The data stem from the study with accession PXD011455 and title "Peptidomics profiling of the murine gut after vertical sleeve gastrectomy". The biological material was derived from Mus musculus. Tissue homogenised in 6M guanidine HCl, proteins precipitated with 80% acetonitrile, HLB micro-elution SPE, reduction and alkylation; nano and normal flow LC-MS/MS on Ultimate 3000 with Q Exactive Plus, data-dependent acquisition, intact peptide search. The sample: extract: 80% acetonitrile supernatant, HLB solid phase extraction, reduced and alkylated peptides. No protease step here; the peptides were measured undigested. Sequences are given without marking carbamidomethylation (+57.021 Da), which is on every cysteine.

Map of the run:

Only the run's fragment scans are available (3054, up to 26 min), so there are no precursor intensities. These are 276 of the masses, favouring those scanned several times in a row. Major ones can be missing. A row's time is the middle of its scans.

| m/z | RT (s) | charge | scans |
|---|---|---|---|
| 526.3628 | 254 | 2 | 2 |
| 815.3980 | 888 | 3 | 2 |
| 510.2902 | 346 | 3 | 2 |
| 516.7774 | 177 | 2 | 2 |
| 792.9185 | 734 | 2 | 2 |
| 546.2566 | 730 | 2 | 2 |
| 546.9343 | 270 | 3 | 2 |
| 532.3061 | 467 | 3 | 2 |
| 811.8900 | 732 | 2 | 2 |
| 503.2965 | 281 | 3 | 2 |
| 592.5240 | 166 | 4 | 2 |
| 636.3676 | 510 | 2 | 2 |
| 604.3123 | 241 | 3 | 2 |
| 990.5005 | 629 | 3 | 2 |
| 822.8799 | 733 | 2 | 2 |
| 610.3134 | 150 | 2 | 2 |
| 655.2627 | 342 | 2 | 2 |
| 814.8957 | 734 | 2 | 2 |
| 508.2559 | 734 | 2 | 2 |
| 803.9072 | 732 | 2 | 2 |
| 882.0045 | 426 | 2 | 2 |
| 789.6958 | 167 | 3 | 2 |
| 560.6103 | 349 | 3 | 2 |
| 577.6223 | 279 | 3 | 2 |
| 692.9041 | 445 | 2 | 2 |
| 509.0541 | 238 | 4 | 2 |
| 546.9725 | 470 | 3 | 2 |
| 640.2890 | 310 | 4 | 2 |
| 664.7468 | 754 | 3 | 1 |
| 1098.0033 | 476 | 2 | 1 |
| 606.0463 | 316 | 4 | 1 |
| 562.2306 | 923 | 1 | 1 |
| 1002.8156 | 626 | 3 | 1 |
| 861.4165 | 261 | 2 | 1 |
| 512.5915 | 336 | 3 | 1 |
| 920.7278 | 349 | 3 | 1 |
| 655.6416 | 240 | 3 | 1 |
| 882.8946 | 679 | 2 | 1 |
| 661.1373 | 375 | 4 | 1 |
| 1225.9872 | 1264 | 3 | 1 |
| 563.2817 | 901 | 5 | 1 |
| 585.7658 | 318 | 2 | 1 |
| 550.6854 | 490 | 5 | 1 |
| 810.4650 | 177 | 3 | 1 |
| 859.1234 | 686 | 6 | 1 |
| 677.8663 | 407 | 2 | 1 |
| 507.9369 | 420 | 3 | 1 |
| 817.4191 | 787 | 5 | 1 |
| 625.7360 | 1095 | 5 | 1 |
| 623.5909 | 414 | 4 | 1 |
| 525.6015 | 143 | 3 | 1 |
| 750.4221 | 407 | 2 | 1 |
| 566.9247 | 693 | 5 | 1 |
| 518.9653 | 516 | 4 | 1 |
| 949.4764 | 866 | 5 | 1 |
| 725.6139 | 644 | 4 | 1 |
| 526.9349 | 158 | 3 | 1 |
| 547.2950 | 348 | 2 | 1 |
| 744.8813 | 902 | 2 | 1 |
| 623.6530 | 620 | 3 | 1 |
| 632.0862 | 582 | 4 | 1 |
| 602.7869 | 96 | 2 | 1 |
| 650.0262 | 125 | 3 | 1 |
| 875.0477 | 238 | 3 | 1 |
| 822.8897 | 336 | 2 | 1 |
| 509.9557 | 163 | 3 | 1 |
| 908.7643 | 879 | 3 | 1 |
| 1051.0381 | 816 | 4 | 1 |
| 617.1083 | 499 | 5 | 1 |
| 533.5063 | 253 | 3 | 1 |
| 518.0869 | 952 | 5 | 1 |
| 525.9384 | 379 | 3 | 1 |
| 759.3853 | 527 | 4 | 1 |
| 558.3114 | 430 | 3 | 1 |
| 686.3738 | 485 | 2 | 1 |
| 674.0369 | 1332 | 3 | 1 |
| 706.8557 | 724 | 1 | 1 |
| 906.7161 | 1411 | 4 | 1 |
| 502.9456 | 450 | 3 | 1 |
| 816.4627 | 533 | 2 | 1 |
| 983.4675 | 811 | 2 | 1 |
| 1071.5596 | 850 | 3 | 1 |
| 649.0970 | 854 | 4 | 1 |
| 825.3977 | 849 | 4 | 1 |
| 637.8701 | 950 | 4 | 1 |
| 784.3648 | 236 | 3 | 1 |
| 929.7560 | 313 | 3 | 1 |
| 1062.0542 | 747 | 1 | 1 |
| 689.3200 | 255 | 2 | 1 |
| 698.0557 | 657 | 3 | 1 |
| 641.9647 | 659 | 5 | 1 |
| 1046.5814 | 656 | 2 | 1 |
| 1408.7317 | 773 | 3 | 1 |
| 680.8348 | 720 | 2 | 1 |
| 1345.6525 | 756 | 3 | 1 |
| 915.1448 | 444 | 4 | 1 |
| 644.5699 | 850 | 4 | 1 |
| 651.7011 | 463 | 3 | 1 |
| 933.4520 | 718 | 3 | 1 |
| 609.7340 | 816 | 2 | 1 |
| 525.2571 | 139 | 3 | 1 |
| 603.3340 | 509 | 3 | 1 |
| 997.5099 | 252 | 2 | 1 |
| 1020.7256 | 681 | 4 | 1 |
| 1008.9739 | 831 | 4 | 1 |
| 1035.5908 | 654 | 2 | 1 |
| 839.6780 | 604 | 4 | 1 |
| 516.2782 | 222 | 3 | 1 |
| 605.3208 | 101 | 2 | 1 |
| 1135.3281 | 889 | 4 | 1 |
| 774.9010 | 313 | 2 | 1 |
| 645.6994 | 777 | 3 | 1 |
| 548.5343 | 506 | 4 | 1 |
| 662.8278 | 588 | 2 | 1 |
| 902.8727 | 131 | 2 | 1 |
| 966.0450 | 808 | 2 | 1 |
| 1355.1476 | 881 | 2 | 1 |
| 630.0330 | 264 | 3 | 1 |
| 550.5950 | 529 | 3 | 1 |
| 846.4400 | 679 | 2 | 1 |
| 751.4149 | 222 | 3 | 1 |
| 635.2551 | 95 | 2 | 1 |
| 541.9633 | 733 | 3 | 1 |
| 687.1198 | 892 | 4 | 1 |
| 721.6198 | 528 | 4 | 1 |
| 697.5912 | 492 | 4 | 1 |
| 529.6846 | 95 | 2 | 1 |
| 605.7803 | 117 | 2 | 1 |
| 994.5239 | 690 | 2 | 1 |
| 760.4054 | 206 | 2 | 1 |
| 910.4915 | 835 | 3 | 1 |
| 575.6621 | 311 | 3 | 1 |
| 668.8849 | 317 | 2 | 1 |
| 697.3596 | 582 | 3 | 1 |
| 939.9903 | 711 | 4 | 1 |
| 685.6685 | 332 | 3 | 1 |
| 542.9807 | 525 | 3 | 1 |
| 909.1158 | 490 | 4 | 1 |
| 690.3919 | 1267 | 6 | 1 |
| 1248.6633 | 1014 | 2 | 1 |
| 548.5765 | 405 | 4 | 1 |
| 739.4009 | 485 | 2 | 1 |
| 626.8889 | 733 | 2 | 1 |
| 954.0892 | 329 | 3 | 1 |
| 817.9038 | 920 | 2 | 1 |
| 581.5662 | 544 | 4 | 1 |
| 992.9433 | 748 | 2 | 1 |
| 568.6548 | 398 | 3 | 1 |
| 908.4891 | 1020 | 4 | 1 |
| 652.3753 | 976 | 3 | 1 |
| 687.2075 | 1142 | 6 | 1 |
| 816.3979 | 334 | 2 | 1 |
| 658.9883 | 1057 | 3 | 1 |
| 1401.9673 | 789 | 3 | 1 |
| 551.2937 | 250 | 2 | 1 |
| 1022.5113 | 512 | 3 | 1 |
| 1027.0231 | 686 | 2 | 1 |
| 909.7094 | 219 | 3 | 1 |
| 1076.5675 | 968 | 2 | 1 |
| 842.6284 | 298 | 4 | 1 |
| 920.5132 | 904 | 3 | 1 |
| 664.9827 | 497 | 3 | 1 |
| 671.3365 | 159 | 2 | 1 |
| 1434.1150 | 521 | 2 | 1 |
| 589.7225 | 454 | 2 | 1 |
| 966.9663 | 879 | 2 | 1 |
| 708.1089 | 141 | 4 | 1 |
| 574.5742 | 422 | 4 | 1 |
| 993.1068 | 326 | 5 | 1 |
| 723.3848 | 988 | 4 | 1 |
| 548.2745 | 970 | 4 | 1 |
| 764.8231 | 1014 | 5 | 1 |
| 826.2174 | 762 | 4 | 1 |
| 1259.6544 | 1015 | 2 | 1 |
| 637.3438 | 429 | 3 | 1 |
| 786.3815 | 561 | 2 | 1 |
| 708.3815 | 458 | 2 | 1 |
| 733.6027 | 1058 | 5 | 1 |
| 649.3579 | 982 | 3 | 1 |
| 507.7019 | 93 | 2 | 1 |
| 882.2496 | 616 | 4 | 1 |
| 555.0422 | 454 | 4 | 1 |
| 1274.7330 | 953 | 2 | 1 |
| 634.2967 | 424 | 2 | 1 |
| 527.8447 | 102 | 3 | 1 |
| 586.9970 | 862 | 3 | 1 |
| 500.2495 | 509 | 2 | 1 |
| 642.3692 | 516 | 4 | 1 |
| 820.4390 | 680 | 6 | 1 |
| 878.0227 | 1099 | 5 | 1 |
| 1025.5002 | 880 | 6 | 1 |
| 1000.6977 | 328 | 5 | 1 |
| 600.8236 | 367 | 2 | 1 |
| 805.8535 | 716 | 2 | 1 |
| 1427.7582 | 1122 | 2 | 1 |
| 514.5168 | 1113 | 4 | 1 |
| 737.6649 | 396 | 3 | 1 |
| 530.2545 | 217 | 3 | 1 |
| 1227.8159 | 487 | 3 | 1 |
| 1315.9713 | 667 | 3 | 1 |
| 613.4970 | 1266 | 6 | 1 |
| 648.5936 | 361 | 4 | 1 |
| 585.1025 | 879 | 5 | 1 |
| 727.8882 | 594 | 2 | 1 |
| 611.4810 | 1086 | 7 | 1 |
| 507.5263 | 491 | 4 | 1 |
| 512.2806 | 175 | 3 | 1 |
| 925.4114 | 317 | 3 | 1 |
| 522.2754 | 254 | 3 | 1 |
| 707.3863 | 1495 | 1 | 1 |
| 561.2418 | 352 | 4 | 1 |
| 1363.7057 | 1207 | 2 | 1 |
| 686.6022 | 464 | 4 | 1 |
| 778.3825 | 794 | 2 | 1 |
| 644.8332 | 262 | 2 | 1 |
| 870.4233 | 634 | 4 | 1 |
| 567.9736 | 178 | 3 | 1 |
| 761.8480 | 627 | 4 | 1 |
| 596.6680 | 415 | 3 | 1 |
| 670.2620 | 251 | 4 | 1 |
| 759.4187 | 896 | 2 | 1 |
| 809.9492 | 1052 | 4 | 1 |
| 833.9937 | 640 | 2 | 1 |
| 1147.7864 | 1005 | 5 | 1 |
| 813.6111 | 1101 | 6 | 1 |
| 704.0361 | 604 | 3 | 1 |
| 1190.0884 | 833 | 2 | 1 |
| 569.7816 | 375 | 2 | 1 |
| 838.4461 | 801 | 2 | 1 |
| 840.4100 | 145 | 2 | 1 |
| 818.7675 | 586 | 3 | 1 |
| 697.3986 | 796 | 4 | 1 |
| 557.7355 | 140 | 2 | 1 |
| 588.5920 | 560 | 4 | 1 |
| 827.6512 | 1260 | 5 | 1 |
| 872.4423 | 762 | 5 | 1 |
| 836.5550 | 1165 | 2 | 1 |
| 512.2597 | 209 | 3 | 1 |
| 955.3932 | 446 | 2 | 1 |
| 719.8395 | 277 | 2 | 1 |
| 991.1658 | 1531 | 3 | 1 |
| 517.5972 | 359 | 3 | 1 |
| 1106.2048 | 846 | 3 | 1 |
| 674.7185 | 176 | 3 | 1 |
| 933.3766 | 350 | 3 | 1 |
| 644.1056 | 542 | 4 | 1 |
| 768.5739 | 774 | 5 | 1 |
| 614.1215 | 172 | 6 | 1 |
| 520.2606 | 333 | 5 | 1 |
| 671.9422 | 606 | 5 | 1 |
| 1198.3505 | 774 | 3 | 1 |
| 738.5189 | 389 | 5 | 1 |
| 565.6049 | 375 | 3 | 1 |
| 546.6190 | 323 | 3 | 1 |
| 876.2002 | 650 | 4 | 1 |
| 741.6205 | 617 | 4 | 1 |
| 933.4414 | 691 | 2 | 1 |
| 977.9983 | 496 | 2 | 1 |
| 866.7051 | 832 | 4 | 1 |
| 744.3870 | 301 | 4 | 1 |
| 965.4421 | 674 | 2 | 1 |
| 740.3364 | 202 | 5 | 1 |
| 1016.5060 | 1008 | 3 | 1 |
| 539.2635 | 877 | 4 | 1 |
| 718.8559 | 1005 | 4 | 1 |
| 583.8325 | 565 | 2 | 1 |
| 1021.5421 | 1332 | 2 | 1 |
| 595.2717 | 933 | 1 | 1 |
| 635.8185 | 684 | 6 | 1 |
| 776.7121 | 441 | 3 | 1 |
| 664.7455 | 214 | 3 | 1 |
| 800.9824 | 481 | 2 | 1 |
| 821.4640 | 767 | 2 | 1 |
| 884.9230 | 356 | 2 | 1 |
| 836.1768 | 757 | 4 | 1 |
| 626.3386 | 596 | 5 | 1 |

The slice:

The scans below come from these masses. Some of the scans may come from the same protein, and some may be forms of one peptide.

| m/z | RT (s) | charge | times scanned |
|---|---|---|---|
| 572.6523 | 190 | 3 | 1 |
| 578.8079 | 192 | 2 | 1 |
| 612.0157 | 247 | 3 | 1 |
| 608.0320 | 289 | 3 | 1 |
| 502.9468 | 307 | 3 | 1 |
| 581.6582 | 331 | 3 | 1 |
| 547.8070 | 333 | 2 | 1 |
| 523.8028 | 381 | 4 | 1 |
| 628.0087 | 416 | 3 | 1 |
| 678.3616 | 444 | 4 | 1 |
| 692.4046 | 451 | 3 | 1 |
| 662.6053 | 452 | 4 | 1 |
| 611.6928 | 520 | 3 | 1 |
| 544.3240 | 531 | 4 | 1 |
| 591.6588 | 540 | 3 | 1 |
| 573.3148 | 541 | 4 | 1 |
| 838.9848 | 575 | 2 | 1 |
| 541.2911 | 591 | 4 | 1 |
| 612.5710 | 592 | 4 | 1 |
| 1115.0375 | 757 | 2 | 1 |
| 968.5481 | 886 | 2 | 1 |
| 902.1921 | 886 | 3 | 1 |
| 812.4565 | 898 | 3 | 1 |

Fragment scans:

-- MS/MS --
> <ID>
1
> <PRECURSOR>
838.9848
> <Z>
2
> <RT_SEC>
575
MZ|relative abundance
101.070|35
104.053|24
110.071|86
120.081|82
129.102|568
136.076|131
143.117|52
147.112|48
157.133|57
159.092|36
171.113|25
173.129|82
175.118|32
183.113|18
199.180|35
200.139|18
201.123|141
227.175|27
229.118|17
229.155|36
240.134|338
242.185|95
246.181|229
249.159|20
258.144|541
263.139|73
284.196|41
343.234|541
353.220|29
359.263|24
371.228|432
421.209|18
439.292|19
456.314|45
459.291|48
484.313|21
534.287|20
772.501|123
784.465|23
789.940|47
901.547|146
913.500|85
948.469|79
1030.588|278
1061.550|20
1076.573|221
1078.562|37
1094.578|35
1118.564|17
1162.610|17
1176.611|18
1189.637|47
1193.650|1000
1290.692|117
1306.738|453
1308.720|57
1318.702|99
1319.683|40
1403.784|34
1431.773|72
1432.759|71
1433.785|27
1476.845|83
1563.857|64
Identified fragments:
y2 +KV	246.181
y3 +L	359.263
y7	772.501
y8 +E	901.547
y9 +E	1030.588
y10 +Y	1193.650
y11 +I	1306.738
y13 +GL	1476.845
y14 +S	1563.857
b2 +IS	201.123
b3 +G	258.144
b4 +L	371.228
b5 +I	484.313
b10	1162.610
b12 +GV	1318.702
b13 +L	1431.773
y2-NH3	229.155
y10-NH3	1176.611
b2-H2O	183.113
b3-H2O	240.134
b4-H2O	353.220
a2	173.129
a4	343.234
a5	456.314
a13	1403.784
internal GL-CO	143.117
internal GL	171.113
internal LI-CO	199.180
internal LI	227.175
internal LK	242.185
internal GLI	284.196
Y immonium	136.076
Top candidate: ISGLIYEETRGVLKV
Match probability: 99%

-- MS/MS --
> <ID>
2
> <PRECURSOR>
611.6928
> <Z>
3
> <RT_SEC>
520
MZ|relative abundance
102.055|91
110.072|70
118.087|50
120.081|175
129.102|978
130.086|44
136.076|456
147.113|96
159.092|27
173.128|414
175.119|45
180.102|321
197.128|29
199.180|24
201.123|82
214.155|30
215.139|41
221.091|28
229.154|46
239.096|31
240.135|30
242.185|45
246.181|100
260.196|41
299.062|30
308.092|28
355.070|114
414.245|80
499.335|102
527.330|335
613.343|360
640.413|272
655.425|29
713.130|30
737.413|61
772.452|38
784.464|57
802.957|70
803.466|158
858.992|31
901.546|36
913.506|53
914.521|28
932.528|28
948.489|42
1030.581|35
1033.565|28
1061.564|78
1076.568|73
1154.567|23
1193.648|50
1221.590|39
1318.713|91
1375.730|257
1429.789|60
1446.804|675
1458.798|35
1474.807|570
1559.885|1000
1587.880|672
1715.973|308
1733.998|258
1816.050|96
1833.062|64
Relative to scan 1, this peptide measures about 156.10 Da heavier. The peaks in common include scan 1's y2, y8, y9 and y10. Moved by the same mass: that scan's b3 to 414.245 (b4 here), b4 to 527.330 (b5 here), b5 to 640.413 (b6 here), b10 to 1318.713 (b11 here), b12 to 1474.807 (b13 here).
Identified fragments:
y1 +V	118.087
y2 +K	246.181
y8	901.546
y9 +E	1030.581
y10 +Y	1193.648
b4	414.245
b5 +L	527.330
b6 +I	640.413
b7 +Y	803.466
b8 +E	932.528
b9 +E	1061.564
b11 +TR	1318.713
b12 +G	1375.730
b13 +V	1474.807
b14 +L	1587.880
b15 +K	1715.973
y2-NH3	229.154
b8-H2O	914.521
a5	499.335
a9	1033.565
a13	1446.804
a14	1559.885
prec	1833.062
E immonium	102.055
Y immonium	136.076
Top candidate: RISGLIYEETRGVLKV
Match probability: 99%

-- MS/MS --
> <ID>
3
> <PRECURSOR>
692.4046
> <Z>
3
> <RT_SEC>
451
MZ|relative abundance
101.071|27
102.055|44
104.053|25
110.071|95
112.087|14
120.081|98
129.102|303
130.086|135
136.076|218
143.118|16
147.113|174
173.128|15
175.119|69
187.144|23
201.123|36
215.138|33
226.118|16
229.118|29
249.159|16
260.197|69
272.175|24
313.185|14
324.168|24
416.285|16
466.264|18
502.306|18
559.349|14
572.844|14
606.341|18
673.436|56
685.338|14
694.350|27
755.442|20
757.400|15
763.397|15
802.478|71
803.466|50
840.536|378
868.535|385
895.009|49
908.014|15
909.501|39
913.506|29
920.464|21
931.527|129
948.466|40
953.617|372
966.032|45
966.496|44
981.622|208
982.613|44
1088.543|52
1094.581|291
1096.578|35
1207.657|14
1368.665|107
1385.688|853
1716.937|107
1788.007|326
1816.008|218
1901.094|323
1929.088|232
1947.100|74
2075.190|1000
Identified fragments:
y1 +K	147.113
y2 +L	260.197
y4 +GV	416.285
y6 +TR	673.436
y7 +E	802.478
y8 +E	931.527
y8 2+	466.264
y9 +Y	1094.581
y10 +I	1207.657
b9	868.535
b10 +I	981.622
b11 2+ +Y	572.844
b16	1716.937
b17 +V	1816.008
b18 +L	1929.088
y1-H2O	129.102
y1-NH3	130.086
y8-H2O	913.506
a9	840.536
a17	1788.007
a18	1901.094
prec	2075.190
E immonium	102.055
R-NH3 immonium	112.087
Y immonium	136.076
Top candidate: GGVKRISGLIYEETRGVLK
Match probability: 99%

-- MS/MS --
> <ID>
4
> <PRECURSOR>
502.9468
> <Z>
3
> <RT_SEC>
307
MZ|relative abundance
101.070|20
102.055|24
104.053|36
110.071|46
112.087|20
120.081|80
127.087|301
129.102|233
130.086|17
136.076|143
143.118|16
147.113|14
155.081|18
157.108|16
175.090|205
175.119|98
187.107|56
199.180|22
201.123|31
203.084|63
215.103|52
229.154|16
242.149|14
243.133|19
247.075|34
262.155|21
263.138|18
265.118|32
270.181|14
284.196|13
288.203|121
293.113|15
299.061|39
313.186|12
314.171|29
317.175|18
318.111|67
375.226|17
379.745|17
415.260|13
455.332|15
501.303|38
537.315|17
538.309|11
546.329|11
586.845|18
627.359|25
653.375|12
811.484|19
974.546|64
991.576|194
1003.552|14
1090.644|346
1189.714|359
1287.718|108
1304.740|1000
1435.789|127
Identified fragments:
y1 +R	175.119
y8	991.576
y9 +V	1090.644
y10 +V	1189.714
y11 +D	1304.740
y12 +M	1435.789
b2 +AM	203.084
b3 +D	318.111
y1-H2O	157.108
y7-NH3	811.484
y8-NH3	974.546
y9-NH3 2+	537.315
y10-NH3 2+	586.845
y11-NH3	1287.718
a2	175.090
internal DV-CO	187.107
internal DV	215.103
internal MD	247.075
internal VY	263.138
internal DVV	314.171
Q immonium	101.070
M immonium	104.053
R-NH3 immonium	112.087
Y immonium	136.076
Top candidate: AMDVVYALKRQGR
Match probability: 99%

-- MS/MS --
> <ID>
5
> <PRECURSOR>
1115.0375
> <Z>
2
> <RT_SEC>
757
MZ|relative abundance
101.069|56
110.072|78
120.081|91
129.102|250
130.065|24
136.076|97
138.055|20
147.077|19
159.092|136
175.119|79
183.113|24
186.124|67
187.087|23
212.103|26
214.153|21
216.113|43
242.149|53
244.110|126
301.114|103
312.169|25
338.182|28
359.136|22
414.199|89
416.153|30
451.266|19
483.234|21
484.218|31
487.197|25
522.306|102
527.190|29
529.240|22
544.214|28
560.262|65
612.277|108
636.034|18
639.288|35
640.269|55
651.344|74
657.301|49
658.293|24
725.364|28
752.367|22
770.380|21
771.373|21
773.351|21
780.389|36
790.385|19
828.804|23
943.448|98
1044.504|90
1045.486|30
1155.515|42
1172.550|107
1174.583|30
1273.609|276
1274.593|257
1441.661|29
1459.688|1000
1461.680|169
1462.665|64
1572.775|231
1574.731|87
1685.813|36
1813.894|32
Identified fragments:
y1 +R	175.119
y2 +Y	338.182
y3 +L	451.266
y4 +A	522.306
y5 +E	651.344
y6 +E	780.389
y7 +Y	943.448
y8 +T	1044.504
y9 +Q	1172.550
y10 +T	1273.609
y11 +W	1459.688
y12 +I	1572.775
y14 +QL	1813.894
b2 +GW	244.110
b4 +GD	416.153
b5 +Q	544.214
b6 +L	657.301
b7 +I	770.380
y9-NH3	1155.515
y11-H2O	1441.661
b5-NH3	527.190
b6-H2O	639.288
b6-NH3	640.269
b7-H2O	752.367
a2	216.113
internal QL-CO	214.153
internal QL	242.149
internal GDQ	301.114
internal WGD	359.136
internal GDQL	414.199
internal WGDQ	487.197
Y immonium	136.076
W immonium	159.092
Top candidate: GWGDQLIWTQTYEEALYR
Match probability: 99%

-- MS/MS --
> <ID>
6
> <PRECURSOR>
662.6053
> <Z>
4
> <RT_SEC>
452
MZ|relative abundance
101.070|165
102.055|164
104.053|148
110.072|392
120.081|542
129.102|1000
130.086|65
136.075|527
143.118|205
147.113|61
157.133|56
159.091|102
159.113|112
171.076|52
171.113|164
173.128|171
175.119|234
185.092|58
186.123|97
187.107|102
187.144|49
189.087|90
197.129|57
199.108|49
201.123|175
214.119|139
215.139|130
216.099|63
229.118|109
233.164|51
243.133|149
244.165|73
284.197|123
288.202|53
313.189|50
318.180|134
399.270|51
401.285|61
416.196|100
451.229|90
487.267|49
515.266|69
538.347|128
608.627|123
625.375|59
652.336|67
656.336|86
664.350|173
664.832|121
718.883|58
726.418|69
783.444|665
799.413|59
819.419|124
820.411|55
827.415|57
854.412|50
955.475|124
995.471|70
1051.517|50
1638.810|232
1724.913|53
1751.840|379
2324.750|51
Identified fragments:
y1 +R	175.119
y2 +L	288.202
y3 +L	401.285
y4 +H	538.347
y5 +S	625.375
y5 2+	313.189
y6 +T	726.418
y7 +G	783.444
y18 2+	995.471
b2 +IG	171.113
b3 +L	284.197
b13 2+	718.883
b15 2+ +SN	819.419
b16 +N	1751.840
a2	143.118
internal TS-H2O	171.076
internal TS	189.087
internal AGS	216.099
internal GLF	318.180
E immonium	102.055
H immonium	110.072
F immonium	120.081
Y immonium	136.075
Top candidate: IGLFVKAGSRYEDSNNLGTSHLLR
Match probability: 99%

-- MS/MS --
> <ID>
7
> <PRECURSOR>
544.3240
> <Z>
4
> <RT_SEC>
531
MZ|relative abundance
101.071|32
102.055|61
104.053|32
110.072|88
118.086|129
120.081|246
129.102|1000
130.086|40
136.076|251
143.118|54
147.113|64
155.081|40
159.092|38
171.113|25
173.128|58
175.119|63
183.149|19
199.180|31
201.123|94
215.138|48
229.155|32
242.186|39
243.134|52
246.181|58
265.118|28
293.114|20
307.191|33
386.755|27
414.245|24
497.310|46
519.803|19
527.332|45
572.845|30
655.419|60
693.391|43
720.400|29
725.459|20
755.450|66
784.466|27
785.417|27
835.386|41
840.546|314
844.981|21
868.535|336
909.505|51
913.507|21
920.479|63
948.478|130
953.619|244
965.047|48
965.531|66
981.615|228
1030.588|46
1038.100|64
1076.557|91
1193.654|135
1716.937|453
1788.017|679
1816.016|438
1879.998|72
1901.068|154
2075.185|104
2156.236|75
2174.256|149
Relative to scan 3, this peptide measures about 99.07 Da heavier. Shared peaks include that scan's b9, b10, b11 2+, b16 and b17. Moved by the same mass: scan 3's y1 to 246.181 (y2 here), y8 to 1030.588 (y9 here), y9 to 1193.654 (y10 here).
Identified fragments:
y1 +V	118.086
y2 +K	246.181
y7 2+	386.755
y9 +EE	1030.588
y10 +Y	1193.654
b8	755.450
b9 +L	868.535
b10 +I	981.615
b11 2+ +Y	572.845
b16	1716.937
b17 +V	1816.016
b18 2+ +L	965.047
y2-NH3	229.155
a9	840.546
a10	953.619
a17	1788.017
prec	2174.256
internal RISG	414.245
E immonium	102.055
Y immonium	136.076
Top candidate: GGVKRISGLIYEETRGVLKV
Match probability: 90%

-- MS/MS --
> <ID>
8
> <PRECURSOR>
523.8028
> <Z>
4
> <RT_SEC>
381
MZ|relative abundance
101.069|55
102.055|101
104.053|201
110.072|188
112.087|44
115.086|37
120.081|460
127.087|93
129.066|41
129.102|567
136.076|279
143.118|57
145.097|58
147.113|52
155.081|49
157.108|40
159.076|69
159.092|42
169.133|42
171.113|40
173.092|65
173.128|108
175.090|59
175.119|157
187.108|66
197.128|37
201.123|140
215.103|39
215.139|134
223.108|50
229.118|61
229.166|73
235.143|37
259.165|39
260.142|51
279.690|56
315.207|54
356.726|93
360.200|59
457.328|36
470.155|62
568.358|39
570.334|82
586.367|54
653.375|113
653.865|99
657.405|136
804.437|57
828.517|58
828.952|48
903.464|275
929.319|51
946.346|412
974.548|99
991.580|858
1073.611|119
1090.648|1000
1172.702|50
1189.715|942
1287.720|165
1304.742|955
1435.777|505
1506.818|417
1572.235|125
Against scan 4, the neutral mass is about 585.36 Da heavier. Recurring here: that scan's y1, y8, y9, y10, y11 and y12. Moved by the same mass: scan 4's b3 to 903.464 (b8 here).
Identified fragments:
y1 +R	175.119
y3 +QG	360.200
y7	828.517
y8 +Y	991.580
y9 +V	1090.648
y10 +V	1189.715
y11 +D	1304.742
y12 +M	1435.777
y13 +A	1506.818
y14 2+ +T	804.437
b5	586.367
b6 +A	657.405
b8 +MD	903.464
y1-H2O	157.108
y8-NH3	974.548
y9-NH3	1073.611
y11-NH3	1287.720
b5-H2O	568.358
internal TA-CO	145.097
internal TA-H2O	155.081
internal TA	173.092
internal TV-CO	173.128
internal DV-CO	187.108
internal TV	201.123
internal DV	215.103
M immonium	104.053
R-NH3 immonium	112.087
Y immonium	136.076
Top candidate: RKTVTAMDVVYALKRQGR
Match probability: 99%

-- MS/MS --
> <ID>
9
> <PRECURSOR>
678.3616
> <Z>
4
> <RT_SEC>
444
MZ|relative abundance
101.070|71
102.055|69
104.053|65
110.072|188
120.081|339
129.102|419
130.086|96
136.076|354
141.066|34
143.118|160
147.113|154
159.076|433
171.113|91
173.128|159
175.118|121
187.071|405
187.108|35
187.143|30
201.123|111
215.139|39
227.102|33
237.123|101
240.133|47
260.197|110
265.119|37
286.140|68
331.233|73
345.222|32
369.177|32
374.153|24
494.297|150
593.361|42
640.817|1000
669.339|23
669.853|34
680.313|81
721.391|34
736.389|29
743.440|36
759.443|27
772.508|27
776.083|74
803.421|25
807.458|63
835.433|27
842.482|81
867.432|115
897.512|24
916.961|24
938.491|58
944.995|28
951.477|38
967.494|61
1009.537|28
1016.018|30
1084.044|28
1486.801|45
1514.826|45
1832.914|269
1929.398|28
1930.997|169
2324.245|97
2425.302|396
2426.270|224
Identified fragments:
y1 +K	147.113
y2 +L	260.197
y3 +A	331.233
y4 +Y	494.297
y5 +V	593.361
y7 +DV	807.458
y8 +M	938.491
y9 +A	1009.537
y16 2+	897.512
y20	2324.245
y21 +T	2425.302
b2 +DA	187.071
b3 +V	286.140
y1-H2O	129.102
y1-NH3	130.086
b4-H2O	369.177
a2	159.076
E immonium	102.055
M immonium	104.053
H immonium	110.072
Y immonium	136.076
Top candidate: DAVTYTEHAKRKTVTAMDVVYALK
Match probability: 99%

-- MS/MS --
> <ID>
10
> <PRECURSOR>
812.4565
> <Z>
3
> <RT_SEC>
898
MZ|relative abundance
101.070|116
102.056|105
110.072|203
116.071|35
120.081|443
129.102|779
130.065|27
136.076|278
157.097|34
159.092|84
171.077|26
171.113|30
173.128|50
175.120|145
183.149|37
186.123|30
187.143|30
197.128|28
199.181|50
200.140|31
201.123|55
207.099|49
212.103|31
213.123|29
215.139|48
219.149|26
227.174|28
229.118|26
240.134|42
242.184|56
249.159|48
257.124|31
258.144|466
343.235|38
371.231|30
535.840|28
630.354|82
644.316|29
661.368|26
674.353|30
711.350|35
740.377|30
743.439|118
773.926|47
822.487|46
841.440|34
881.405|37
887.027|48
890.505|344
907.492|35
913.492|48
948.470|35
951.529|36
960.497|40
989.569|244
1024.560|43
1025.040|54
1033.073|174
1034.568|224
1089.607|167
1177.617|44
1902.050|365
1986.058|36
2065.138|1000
Identified fragments:
y1 +R	175.120
y5	630.354
y6 +L	743.439
y7 +F	890.505
y8 +V	989.569
y14 2+	822.487
y15 2+ +E	887.027
y16 +E	1902.050
y16 2+	951.529
y17 +Y	2065.138
y17 2+	1033.073
y18 2+ +I	1089.607
b3 +SGL	258.144
b4 +I	371.231
b18 2+	1025.040
y17-NH3 2+	1024.560
b3-H2O	240.134
a4	343.235
internal GV-CO	129.102
internal GV	157.097
internal GL	171.113
internal LI-CO	199.181
internal LI	227.174
internal LK	242.184
E immonium	102.056
F immonium	120.081
Y immonium	136.076
Top candidate: SGLIYEETRGVLKVFLENVIR
Match probability: 90%

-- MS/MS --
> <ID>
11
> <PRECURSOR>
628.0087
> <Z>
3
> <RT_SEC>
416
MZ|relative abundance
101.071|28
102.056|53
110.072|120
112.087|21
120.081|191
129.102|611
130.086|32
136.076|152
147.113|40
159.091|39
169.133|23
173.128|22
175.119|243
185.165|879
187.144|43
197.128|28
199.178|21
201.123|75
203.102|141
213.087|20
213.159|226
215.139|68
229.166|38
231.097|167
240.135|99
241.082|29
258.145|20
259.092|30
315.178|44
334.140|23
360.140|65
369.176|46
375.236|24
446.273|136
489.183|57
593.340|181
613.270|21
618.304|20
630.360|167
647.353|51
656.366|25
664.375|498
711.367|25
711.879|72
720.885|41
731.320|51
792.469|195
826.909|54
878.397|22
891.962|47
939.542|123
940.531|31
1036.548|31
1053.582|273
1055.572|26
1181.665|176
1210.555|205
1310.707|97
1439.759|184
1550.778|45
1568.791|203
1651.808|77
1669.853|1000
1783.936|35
Identified fragments:
y1 +R	175.119
y3 +SL	375.236
y4 +A	446.273
y5 +F	593.340
y6 +A	664.375
y7 +K	792.469
y8 +F	939.542
y9 +N	1053.582
y10 +K	1181.665
y11 +E	1310.707
y12 +E	1439.759
y13 +E	1568.791
y14 +T	1669.853
y15 2+ +I	891.962
b2 +VI	213.159
y6-NH3	647.353
y9-NH3	1036.548
y12-H2O 2+	711.367
y12-NH3 2+	711.879
y13-H2O	1550.778
y14-NH3 2+	826.909
a2	185.165
internal SL-CO	173.128
internal IT-CO	187.144
internal IT-H2O	197.128
internal SL	201.123
internal TE-CO	203.102
internal TE-H2O	213.087
internal IT	215.139
internal TE	231.097
internal EK-H2O	240.135
internal EE-H2O	241.082
internal EK	258.145
internal EE	259.092
internal TEE	360.140
internal TEEE	489.183
E immonium	102.056
R-NH3 immonium	112.087
F immonium	120.081
Top candidate: VITEEEKNFKAFASLR
Match probability: 99%

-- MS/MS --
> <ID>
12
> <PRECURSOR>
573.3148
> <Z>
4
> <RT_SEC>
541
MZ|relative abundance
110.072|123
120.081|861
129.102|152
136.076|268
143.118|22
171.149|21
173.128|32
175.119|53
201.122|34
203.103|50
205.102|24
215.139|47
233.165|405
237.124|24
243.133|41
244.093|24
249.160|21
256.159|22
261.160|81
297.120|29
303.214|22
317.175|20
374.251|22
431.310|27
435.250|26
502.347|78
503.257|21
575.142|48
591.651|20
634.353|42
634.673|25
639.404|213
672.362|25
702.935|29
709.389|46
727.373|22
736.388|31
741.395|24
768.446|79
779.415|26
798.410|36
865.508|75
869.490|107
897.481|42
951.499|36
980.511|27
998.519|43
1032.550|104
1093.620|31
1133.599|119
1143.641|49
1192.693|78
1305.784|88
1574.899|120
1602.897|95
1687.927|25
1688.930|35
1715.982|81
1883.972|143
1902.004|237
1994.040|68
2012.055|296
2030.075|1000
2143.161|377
Identified fragments:
y2 +RK	303.214
y3 +K	431.310
y4 +A	502.347
y5 +H	639.404
y6 +E	768.446
y7 +T	869.490
y7 2+	435.250
y8 +Y	1032.550
y9 +T	1133.599
y14	1687.927
y16 3+ +NV	634.353
y17 +E	2030.075
y18 +L	2143.161
b2 +FL	261.160
y1-H2O	129.102
y13-NH3 2+	779.415
y17-H2O	2012.055
a2	233.165
internal VT-CO	173.128
internal VT	201.122
internal LE-CO	215.139
internal LE	243.133
internal EN	244.093
H immonium	110.072
F immonium	120.081
Y immonium	136.076
y14 13C	1688.930
Top candidate: FLENVIRDAVTYTEHAKRK
Match probability: 99%

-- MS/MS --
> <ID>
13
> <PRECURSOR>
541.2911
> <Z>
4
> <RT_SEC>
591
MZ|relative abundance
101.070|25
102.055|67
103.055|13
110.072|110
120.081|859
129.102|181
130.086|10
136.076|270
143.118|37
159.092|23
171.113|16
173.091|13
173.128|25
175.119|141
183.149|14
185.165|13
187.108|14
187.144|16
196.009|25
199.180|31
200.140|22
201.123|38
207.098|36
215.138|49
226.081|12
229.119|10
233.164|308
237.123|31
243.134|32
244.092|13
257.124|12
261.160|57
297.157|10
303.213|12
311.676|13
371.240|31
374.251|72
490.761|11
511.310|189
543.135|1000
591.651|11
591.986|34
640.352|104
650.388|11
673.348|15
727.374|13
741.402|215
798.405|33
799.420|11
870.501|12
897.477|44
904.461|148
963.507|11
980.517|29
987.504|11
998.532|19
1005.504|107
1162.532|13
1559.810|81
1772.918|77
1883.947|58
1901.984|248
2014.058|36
Relative to scan 12, this peptide measures about 128.09 Da lighter. Shared peaks include that scan's b2. Moved by the same mass: scan 12's y2 to 175.119 (y1 here), y3 to 303.213 (y2 here), y4 to 374.251 (y3 here), y5 to 511.310 (y4 here), y6 to 640.352 (y5 here).
Identified fragments:
y1 +R	175.119
y2 +K	303.213
y3 +A	374.251
y4 +H	511.310
y5 +E	640.352
y6 +T	741.402
y7 +Y	904.461
y8 +T	1005.504
y13	1559.810
y15 +NV	1772.918
y15 3+	591.651
y16 +E	1901.984
b2 +FL	261.160
y5-H2O 2+	311.676
y8-H2O	987.504
y16-H2O	1883.947
a2	233.164
internal AV-CO	143.118
internal AV	171.113
internal VT-CO	173.128
internal AK	200.140
internal VT	201.123
internal LE-CO	215.138
internal EN-H2O	226.081
internal LE	243.134
internal EN	244.092
E immonium	102.055
H immonium	110.072
F immonium	120.081
Y immonium	136.076
Top candidate: FLENVIRDAVTYTEHAKR
Match probability: 99%

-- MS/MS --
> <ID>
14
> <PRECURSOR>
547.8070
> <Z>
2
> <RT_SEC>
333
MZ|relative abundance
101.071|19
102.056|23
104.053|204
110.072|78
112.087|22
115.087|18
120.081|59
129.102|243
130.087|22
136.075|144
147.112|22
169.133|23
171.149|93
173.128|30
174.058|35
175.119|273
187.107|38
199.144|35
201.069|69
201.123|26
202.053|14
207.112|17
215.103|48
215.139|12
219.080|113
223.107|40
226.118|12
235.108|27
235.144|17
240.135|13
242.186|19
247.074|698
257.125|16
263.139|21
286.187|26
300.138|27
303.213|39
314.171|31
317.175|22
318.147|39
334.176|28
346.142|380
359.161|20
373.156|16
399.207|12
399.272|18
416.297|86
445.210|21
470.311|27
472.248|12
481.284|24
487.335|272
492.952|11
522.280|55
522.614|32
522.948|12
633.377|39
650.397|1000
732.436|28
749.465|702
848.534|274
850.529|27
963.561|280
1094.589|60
Identified fragments:
y1 +R	175.119
y2 +K	303.213
y3 +L	416.297
y4 +A	487.335
y5 +Y	650.397
y6 +V	749.465
y7 +V	848.534
y8 +D	963.561
b2 +MD	247.074
b3 +V	346.142
b4 +V	445.210
y2-NH3	286.187
y3-NH3	399.272
y4-NH3	470.311
y6-NH3	732.436
a2	219.080
a3	318.147
internal VV-CO	171.149
internal DV-CO	187.107
internal VV	199.144
internal YA-CO	207.112
internal DV	215.103
internal YA	235.108
internal VY-CO	235.144
internal LK	242.186
internal VY	263.139
internal DVV	314.171
internal VYA	334.176
M immonium	104.053
R-NH3 immonium	112.087
Y immonium	136.075
Top candidate: MDVVYALKR
Match probability: 99%

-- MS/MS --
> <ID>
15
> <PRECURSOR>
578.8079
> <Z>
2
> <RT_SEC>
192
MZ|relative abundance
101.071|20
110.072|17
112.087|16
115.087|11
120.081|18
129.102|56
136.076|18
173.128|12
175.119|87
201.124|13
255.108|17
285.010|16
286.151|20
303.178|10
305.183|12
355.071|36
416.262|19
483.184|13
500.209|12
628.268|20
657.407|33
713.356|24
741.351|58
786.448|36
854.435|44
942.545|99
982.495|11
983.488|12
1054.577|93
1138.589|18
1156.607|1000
Identified fragments:
y1 +R	175.119
y3 +GA	303.178
y4 +L	416.262
y6 +QL	657.407
y7 +E	786.448
b7	500.209
b8 +Q	628.268
b9 +L	741.351
b10 +L	854.435
b12 +GA	982.495
y3-NH3	286.151
a9	713.356
prec	1156.607
Q immonium	101.071
R-NH3 immonium	112.087
Top candidate: GGAGGAEQLLGAR
Match probability: 99%

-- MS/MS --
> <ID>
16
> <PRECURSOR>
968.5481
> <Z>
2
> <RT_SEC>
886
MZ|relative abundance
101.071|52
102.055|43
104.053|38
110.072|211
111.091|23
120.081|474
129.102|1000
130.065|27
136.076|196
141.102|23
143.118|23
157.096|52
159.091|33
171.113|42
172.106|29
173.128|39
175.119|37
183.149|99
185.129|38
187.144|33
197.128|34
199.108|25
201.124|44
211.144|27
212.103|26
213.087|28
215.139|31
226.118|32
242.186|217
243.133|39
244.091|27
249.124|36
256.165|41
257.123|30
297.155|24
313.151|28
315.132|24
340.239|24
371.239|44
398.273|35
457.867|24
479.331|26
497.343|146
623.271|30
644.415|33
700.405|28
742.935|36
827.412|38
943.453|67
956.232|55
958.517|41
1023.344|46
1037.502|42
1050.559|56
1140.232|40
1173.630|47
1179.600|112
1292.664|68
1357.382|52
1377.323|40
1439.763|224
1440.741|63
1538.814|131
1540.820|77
Identified fragments:
y9	1050.559
y10 +E	1179.600
y11 +L	1292.664
y12 +F	1439.763
y13 +V	1538.814
b2 +GV	157.096
b4 +LK	398.273
b5 +V	497.343
b6 +F	644.415
b5-H2O	479.331
a2	129.102
a3	242.186
internal AV-CO	143.118
internal AV	171.113
internal VT-CO	173.128
internal VT	201.124
internal LE-CO	215.139
internal LE	243.133
internal EN	244.091
E immonium	102.055
F immonium	120.081
Y immonium	136.076
Top candidate: GVLKVFLENVIRDAVTY
Match probability: 90%

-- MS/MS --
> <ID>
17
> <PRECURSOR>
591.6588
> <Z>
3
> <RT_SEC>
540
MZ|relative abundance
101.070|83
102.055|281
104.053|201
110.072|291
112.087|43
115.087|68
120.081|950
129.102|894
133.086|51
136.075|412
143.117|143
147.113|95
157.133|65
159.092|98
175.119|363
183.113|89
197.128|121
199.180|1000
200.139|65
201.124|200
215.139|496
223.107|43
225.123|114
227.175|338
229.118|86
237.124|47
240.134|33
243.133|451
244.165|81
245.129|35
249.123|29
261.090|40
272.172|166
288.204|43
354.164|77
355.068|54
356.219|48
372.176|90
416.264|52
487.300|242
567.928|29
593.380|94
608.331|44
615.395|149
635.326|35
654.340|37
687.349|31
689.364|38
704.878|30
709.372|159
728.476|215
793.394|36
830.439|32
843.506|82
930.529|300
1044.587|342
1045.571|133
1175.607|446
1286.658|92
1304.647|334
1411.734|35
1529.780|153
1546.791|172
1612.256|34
Identified fragments:
y1 +R	175.119
y2 +L	288.204
y3 +Q	416.264
y4 +A	487.300
y5 +K	615.395
y6 +L	728.476
y7 +D	843.506
y8 +S	930.529
y9 +N	1044.587
y10 +M	1175.607
y11 +E	1304.647
y12 2+ +L	709.372
y13 +E	1546.791
y14 2+ +L	830.439
b2 +LL	227.175
b3 +E	356.219
b11	1286.658
y13-NH3	1529.780
b11-NH3 2+	635.326
a2	199.180
internal KA	200.139
internal DL-CO	201.124
internal LE-CO	215.139
internal LE-H2O	225.123
internal DL	229.118
internal LE	243.133
internal EM	261.090
internal ELE-H2O	354.164
internal ELE	372.176
Q immonium	101.070
E immonium	102.055
M immonium	104.053
R-NH3 immonium	112.087
Top candidate: LLELEMNSDLKAQLR
Match probability: 99%

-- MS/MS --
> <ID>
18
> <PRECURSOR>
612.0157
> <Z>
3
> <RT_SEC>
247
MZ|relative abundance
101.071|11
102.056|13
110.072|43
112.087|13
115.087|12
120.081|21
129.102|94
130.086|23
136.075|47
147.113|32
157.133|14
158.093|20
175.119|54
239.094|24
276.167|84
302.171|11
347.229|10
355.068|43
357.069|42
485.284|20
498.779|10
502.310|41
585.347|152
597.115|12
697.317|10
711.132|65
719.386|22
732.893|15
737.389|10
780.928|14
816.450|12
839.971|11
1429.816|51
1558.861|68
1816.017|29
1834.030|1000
Identified fragments:
y1 +R	175.119
y2 +T	276.167
y5 +YEE	697.317
b13	1429.816
b14 +E	1558.861
y1-NH3	158.093
prec	1834.030
E immonium	102.056
R-NH3 immonium	112.087
Y immonium	136.075
Top candidate: RGGVKRISGLIYEETR
Match probability: 90%

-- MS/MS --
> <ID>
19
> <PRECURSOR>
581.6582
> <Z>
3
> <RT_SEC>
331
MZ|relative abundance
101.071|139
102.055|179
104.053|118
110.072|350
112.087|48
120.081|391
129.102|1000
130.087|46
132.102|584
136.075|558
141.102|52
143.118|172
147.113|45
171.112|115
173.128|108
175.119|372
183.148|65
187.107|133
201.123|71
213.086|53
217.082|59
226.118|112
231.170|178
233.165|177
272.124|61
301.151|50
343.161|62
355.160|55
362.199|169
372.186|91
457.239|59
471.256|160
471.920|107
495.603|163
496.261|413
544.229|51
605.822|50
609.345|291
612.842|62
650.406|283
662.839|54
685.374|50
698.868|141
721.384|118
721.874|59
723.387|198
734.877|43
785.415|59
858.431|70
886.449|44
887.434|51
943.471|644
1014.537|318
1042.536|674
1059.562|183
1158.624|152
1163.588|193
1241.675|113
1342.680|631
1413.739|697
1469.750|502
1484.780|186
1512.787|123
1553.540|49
Identified fragments:
y1 +I	132.102
y2 +V	231.170
b4	496.261
b5 +I	609.345
b6 +N	723.387
b6 2+	362.199
b7 +Y	886.449
b8 +G	943.471
b9 +V	1042.536
b12 +KGD	1342.680
b13 2+ +V	721.384
b14 +A	1512.787
b11-NH3 2+	605.822
b12-H2O 2+	662.839
internal VA-CO	143.118
internal VA	171.112
internal GDV	272.124
internal KGD	301.151
internal GDVA	343.161
H immonium	110.072
R-NH3 immonium	112.087
Y immonium	136.075
Top candidate: TRTHINYGVKGDVAVI
Match probability: 99%

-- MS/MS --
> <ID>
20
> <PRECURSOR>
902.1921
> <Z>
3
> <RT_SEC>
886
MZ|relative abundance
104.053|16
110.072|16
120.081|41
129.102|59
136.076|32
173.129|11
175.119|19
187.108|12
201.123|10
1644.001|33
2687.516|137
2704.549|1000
Identified fragments:
y1 +R	175.119
y14	1644.001
prec	2704.549
F immonium	120.081
Y immonium	136.076
Top candidate: RISGLIYEETRGVLKVFLENVIR
Match probability: 60%
Alternative assignments: another sequence or form - 40%

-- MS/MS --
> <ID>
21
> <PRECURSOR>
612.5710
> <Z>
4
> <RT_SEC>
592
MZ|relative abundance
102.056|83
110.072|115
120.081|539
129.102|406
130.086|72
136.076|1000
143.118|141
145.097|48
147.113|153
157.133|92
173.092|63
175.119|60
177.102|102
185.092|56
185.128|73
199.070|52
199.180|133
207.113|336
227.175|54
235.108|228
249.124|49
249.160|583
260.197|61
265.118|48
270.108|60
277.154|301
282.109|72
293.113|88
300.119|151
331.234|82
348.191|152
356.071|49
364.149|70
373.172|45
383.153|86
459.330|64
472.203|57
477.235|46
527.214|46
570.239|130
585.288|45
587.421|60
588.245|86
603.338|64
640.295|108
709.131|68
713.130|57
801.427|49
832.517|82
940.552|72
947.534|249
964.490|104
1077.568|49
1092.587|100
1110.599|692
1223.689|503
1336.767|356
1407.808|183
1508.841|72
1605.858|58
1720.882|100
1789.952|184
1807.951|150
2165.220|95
Identified fragments:
y1 +K	147.113
y2 +L	260.197
y3 +A	331.234
y4 +K	459.330
y5 +K	587.421
y7 +NM	832.517
y8 +D	947.534
y9 +Y	1110.599
y10 +L	1223.689
y11 +L	1336.767
y12 +A	1407.808
y13 +T	1508.841
y16 +PSD	1807.951
b2 +LY	277.154
b3 +A	348.191
b5 +YE	640.295
y1-H2O	129.102
y1-NH3	130.086
y9-H2O	1092.587
y10-H2O 2+	603.338
y14-H2O	1605.858
y16-H2O	1789.952
a2	249.160
internal TA-CO	145.097
internal AL-CO	157.133
internal TA	173.092
internal PS	185.092
internal AL	185.128
internal LL-CO	199.180
internal YA-CO	207.113
internal LL	227.175
internal YA	235.108
internal YE-CO	265.118
internal PSD-H2O	282.109
internal YE	293.113
internal PSD	300.119
internal AYE	364.149
internal PSDTA	472.203
internal YAYE	527.214
internal PSDTAL	585.288
E immonium	102.056
Y immonium	136.076
Top candidate: LYAYEPSDTALLYDNMKKALK
Match probability: 99%

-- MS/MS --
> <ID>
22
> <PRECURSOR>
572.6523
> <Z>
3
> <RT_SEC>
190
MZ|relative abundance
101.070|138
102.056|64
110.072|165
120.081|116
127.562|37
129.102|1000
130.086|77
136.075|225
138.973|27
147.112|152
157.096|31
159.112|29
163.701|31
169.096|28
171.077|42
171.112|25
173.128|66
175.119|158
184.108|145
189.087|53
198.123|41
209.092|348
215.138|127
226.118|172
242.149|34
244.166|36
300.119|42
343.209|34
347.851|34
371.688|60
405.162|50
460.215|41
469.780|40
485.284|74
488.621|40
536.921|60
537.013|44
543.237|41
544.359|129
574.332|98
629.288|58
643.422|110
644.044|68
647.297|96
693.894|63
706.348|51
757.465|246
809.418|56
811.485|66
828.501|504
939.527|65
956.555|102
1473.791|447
Identified fragments:
y1 +K	147.112
y4 +QRL	544.359
y5 +V	643.422
y6 +N	757.465
y7 +A	828.501
y8 +Q	956.555
y13	1473.791
b6	647.297
y1-H2O	129.102
y1-NH3	130.086
y8-NH3	939.527
b2-NH3	226.118
b5-NH3	543.237
b6-H2O	629.288
b7-H2O 2+	371.688
internal STES	405.162
Q immonium	101.070
E immonium	102.056
Top candidate: NKSTESLQANVQRLK
Match probability: 99%

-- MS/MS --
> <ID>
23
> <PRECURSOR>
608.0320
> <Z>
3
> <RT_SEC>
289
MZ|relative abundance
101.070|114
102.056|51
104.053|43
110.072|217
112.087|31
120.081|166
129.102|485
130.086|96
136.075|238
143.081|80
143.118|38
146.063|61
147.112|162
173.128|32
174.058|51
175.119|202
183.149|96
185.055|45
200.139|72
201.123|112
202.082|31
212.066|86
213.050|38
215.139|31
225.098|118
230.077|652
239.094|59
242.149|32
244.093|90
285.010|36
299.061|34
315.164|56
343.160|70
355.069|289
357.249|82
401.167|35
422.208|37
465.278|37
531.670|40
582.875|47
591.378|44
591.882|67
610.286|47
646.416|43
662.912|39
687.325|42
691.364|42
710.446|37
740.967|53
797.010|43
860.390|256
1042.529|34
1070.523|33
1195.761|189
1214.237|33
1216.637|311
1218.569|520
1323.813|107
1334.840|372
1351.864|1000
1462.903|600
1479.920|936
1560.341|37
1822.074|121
Identified fragments:
y1 +R	175.119
y10 2+	591.378
y12 +GI	1351.864
y13 +Q	1479.920
y14 2+ +I	797.010
y14 3+	531.670
b2 +DN	230.077
b3 +I	343.160
y12-NH3	1334.840
y13-NH3	1462.903
b2-H2O	212.066
b2-NH3	213.050
a2	202.082
a3	315.164
prec	1822.074
internal IT	215.139
internal IQ	242.149
Q immonium	101.070
R-NH3 immonium	112.087
Top candidate: DNIQGITKPAIRRLAR
Match probability: 90%

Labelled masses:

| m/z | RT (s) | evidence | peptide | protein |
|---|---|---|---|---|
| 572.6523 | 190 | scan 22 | NKSTESLQANVQRLK | Rpl13 |
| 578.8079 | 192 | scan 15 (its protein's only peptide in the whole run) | GGAGGAEQLLGAR | En2 (rests on one peptide) |
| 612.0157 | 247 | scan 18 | RGGVKRISGLIYEETR | H4c1 |
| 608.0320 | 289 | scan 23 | DNIQGITKPAIRRLAR | H4c1 |
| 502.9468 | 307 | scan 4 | AMDVVYALKRQGR | H4c1 |
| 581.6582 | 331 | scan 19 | TRTHINYGVKGDVAVI | Hadha |
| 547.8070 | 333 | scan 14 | MDVVYALKR | H4c1 |
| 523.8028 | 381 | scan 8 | RKTVTAMDVVYALKRQGR | H4c1 |
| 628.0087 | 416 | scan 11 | VITEEEKNFKAFASLR | Rpl13 |
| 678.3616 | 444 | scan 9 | DAVTYTEHAKRKTVTAMDVVYALK | H4c1 |
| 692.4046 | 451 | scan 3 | GGVKRISGLIYEETRGVLK | H4c1 |
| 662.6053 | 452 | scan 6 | IGLFVKAGSRYEDSNNLGTSHLLR | Uqcrc2 |
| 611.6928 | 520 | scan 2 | RISGLIYEETRGVLKV | H4c1 |
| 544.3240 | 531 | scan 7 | GGVKRISGLIYEETRGVLKV | H4c1 |
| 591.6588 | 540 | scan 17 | LLELEMNSDLKAQLR | Rps7 |
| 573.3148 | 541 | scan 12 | FLENVIRDAVTYTEHAKRK | H4c1 |
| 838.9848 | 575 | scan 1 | ISGLIYEETRGVLKV | H4c1 |
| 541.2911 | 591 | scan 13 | FLENVIRDAVTYTEHAKR | H4c1 |
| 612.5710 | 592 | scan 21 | LYAYEPSDTALLYDNMKKALK | Agr2 |
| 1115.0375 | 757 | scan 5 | GWGDQLIWTQTYEEALYR | Agr2 |
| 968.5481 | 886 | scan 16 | GVLKVFLENVIRDAVTY | H4c1 |
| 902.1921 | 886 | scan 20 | RISGLIYEETRGVLKVFLENVIR (uncertain) | H4c1, if the peptide is right |
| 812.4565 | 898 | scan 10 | SGLIYEETRGVLKVFLENVIR | H4c1 |

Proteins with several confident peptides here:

- Scans 1, 2, 3, 4, 7, 8, 9, 10, 12, 13, 14, 16, 18 and 23: 14 peptides of Histone H4 (H4c1, P62806). These scans cover residues 25-96 of its 103 residues. Scan 20 may belong here too.
- Scans 5 and 21: 2 peptides of Anterior gradient protein 2 homolog (Agr2, O88312). These scans cover residues 47-64 and 149-169 of its 175 residues.
- Scans 11 and 22: 2 peptides of Large ribosomal subunit protein eL13 (Rpl13, P47963). These scans cover residues 104-118 and 168-183 of its 211 residues.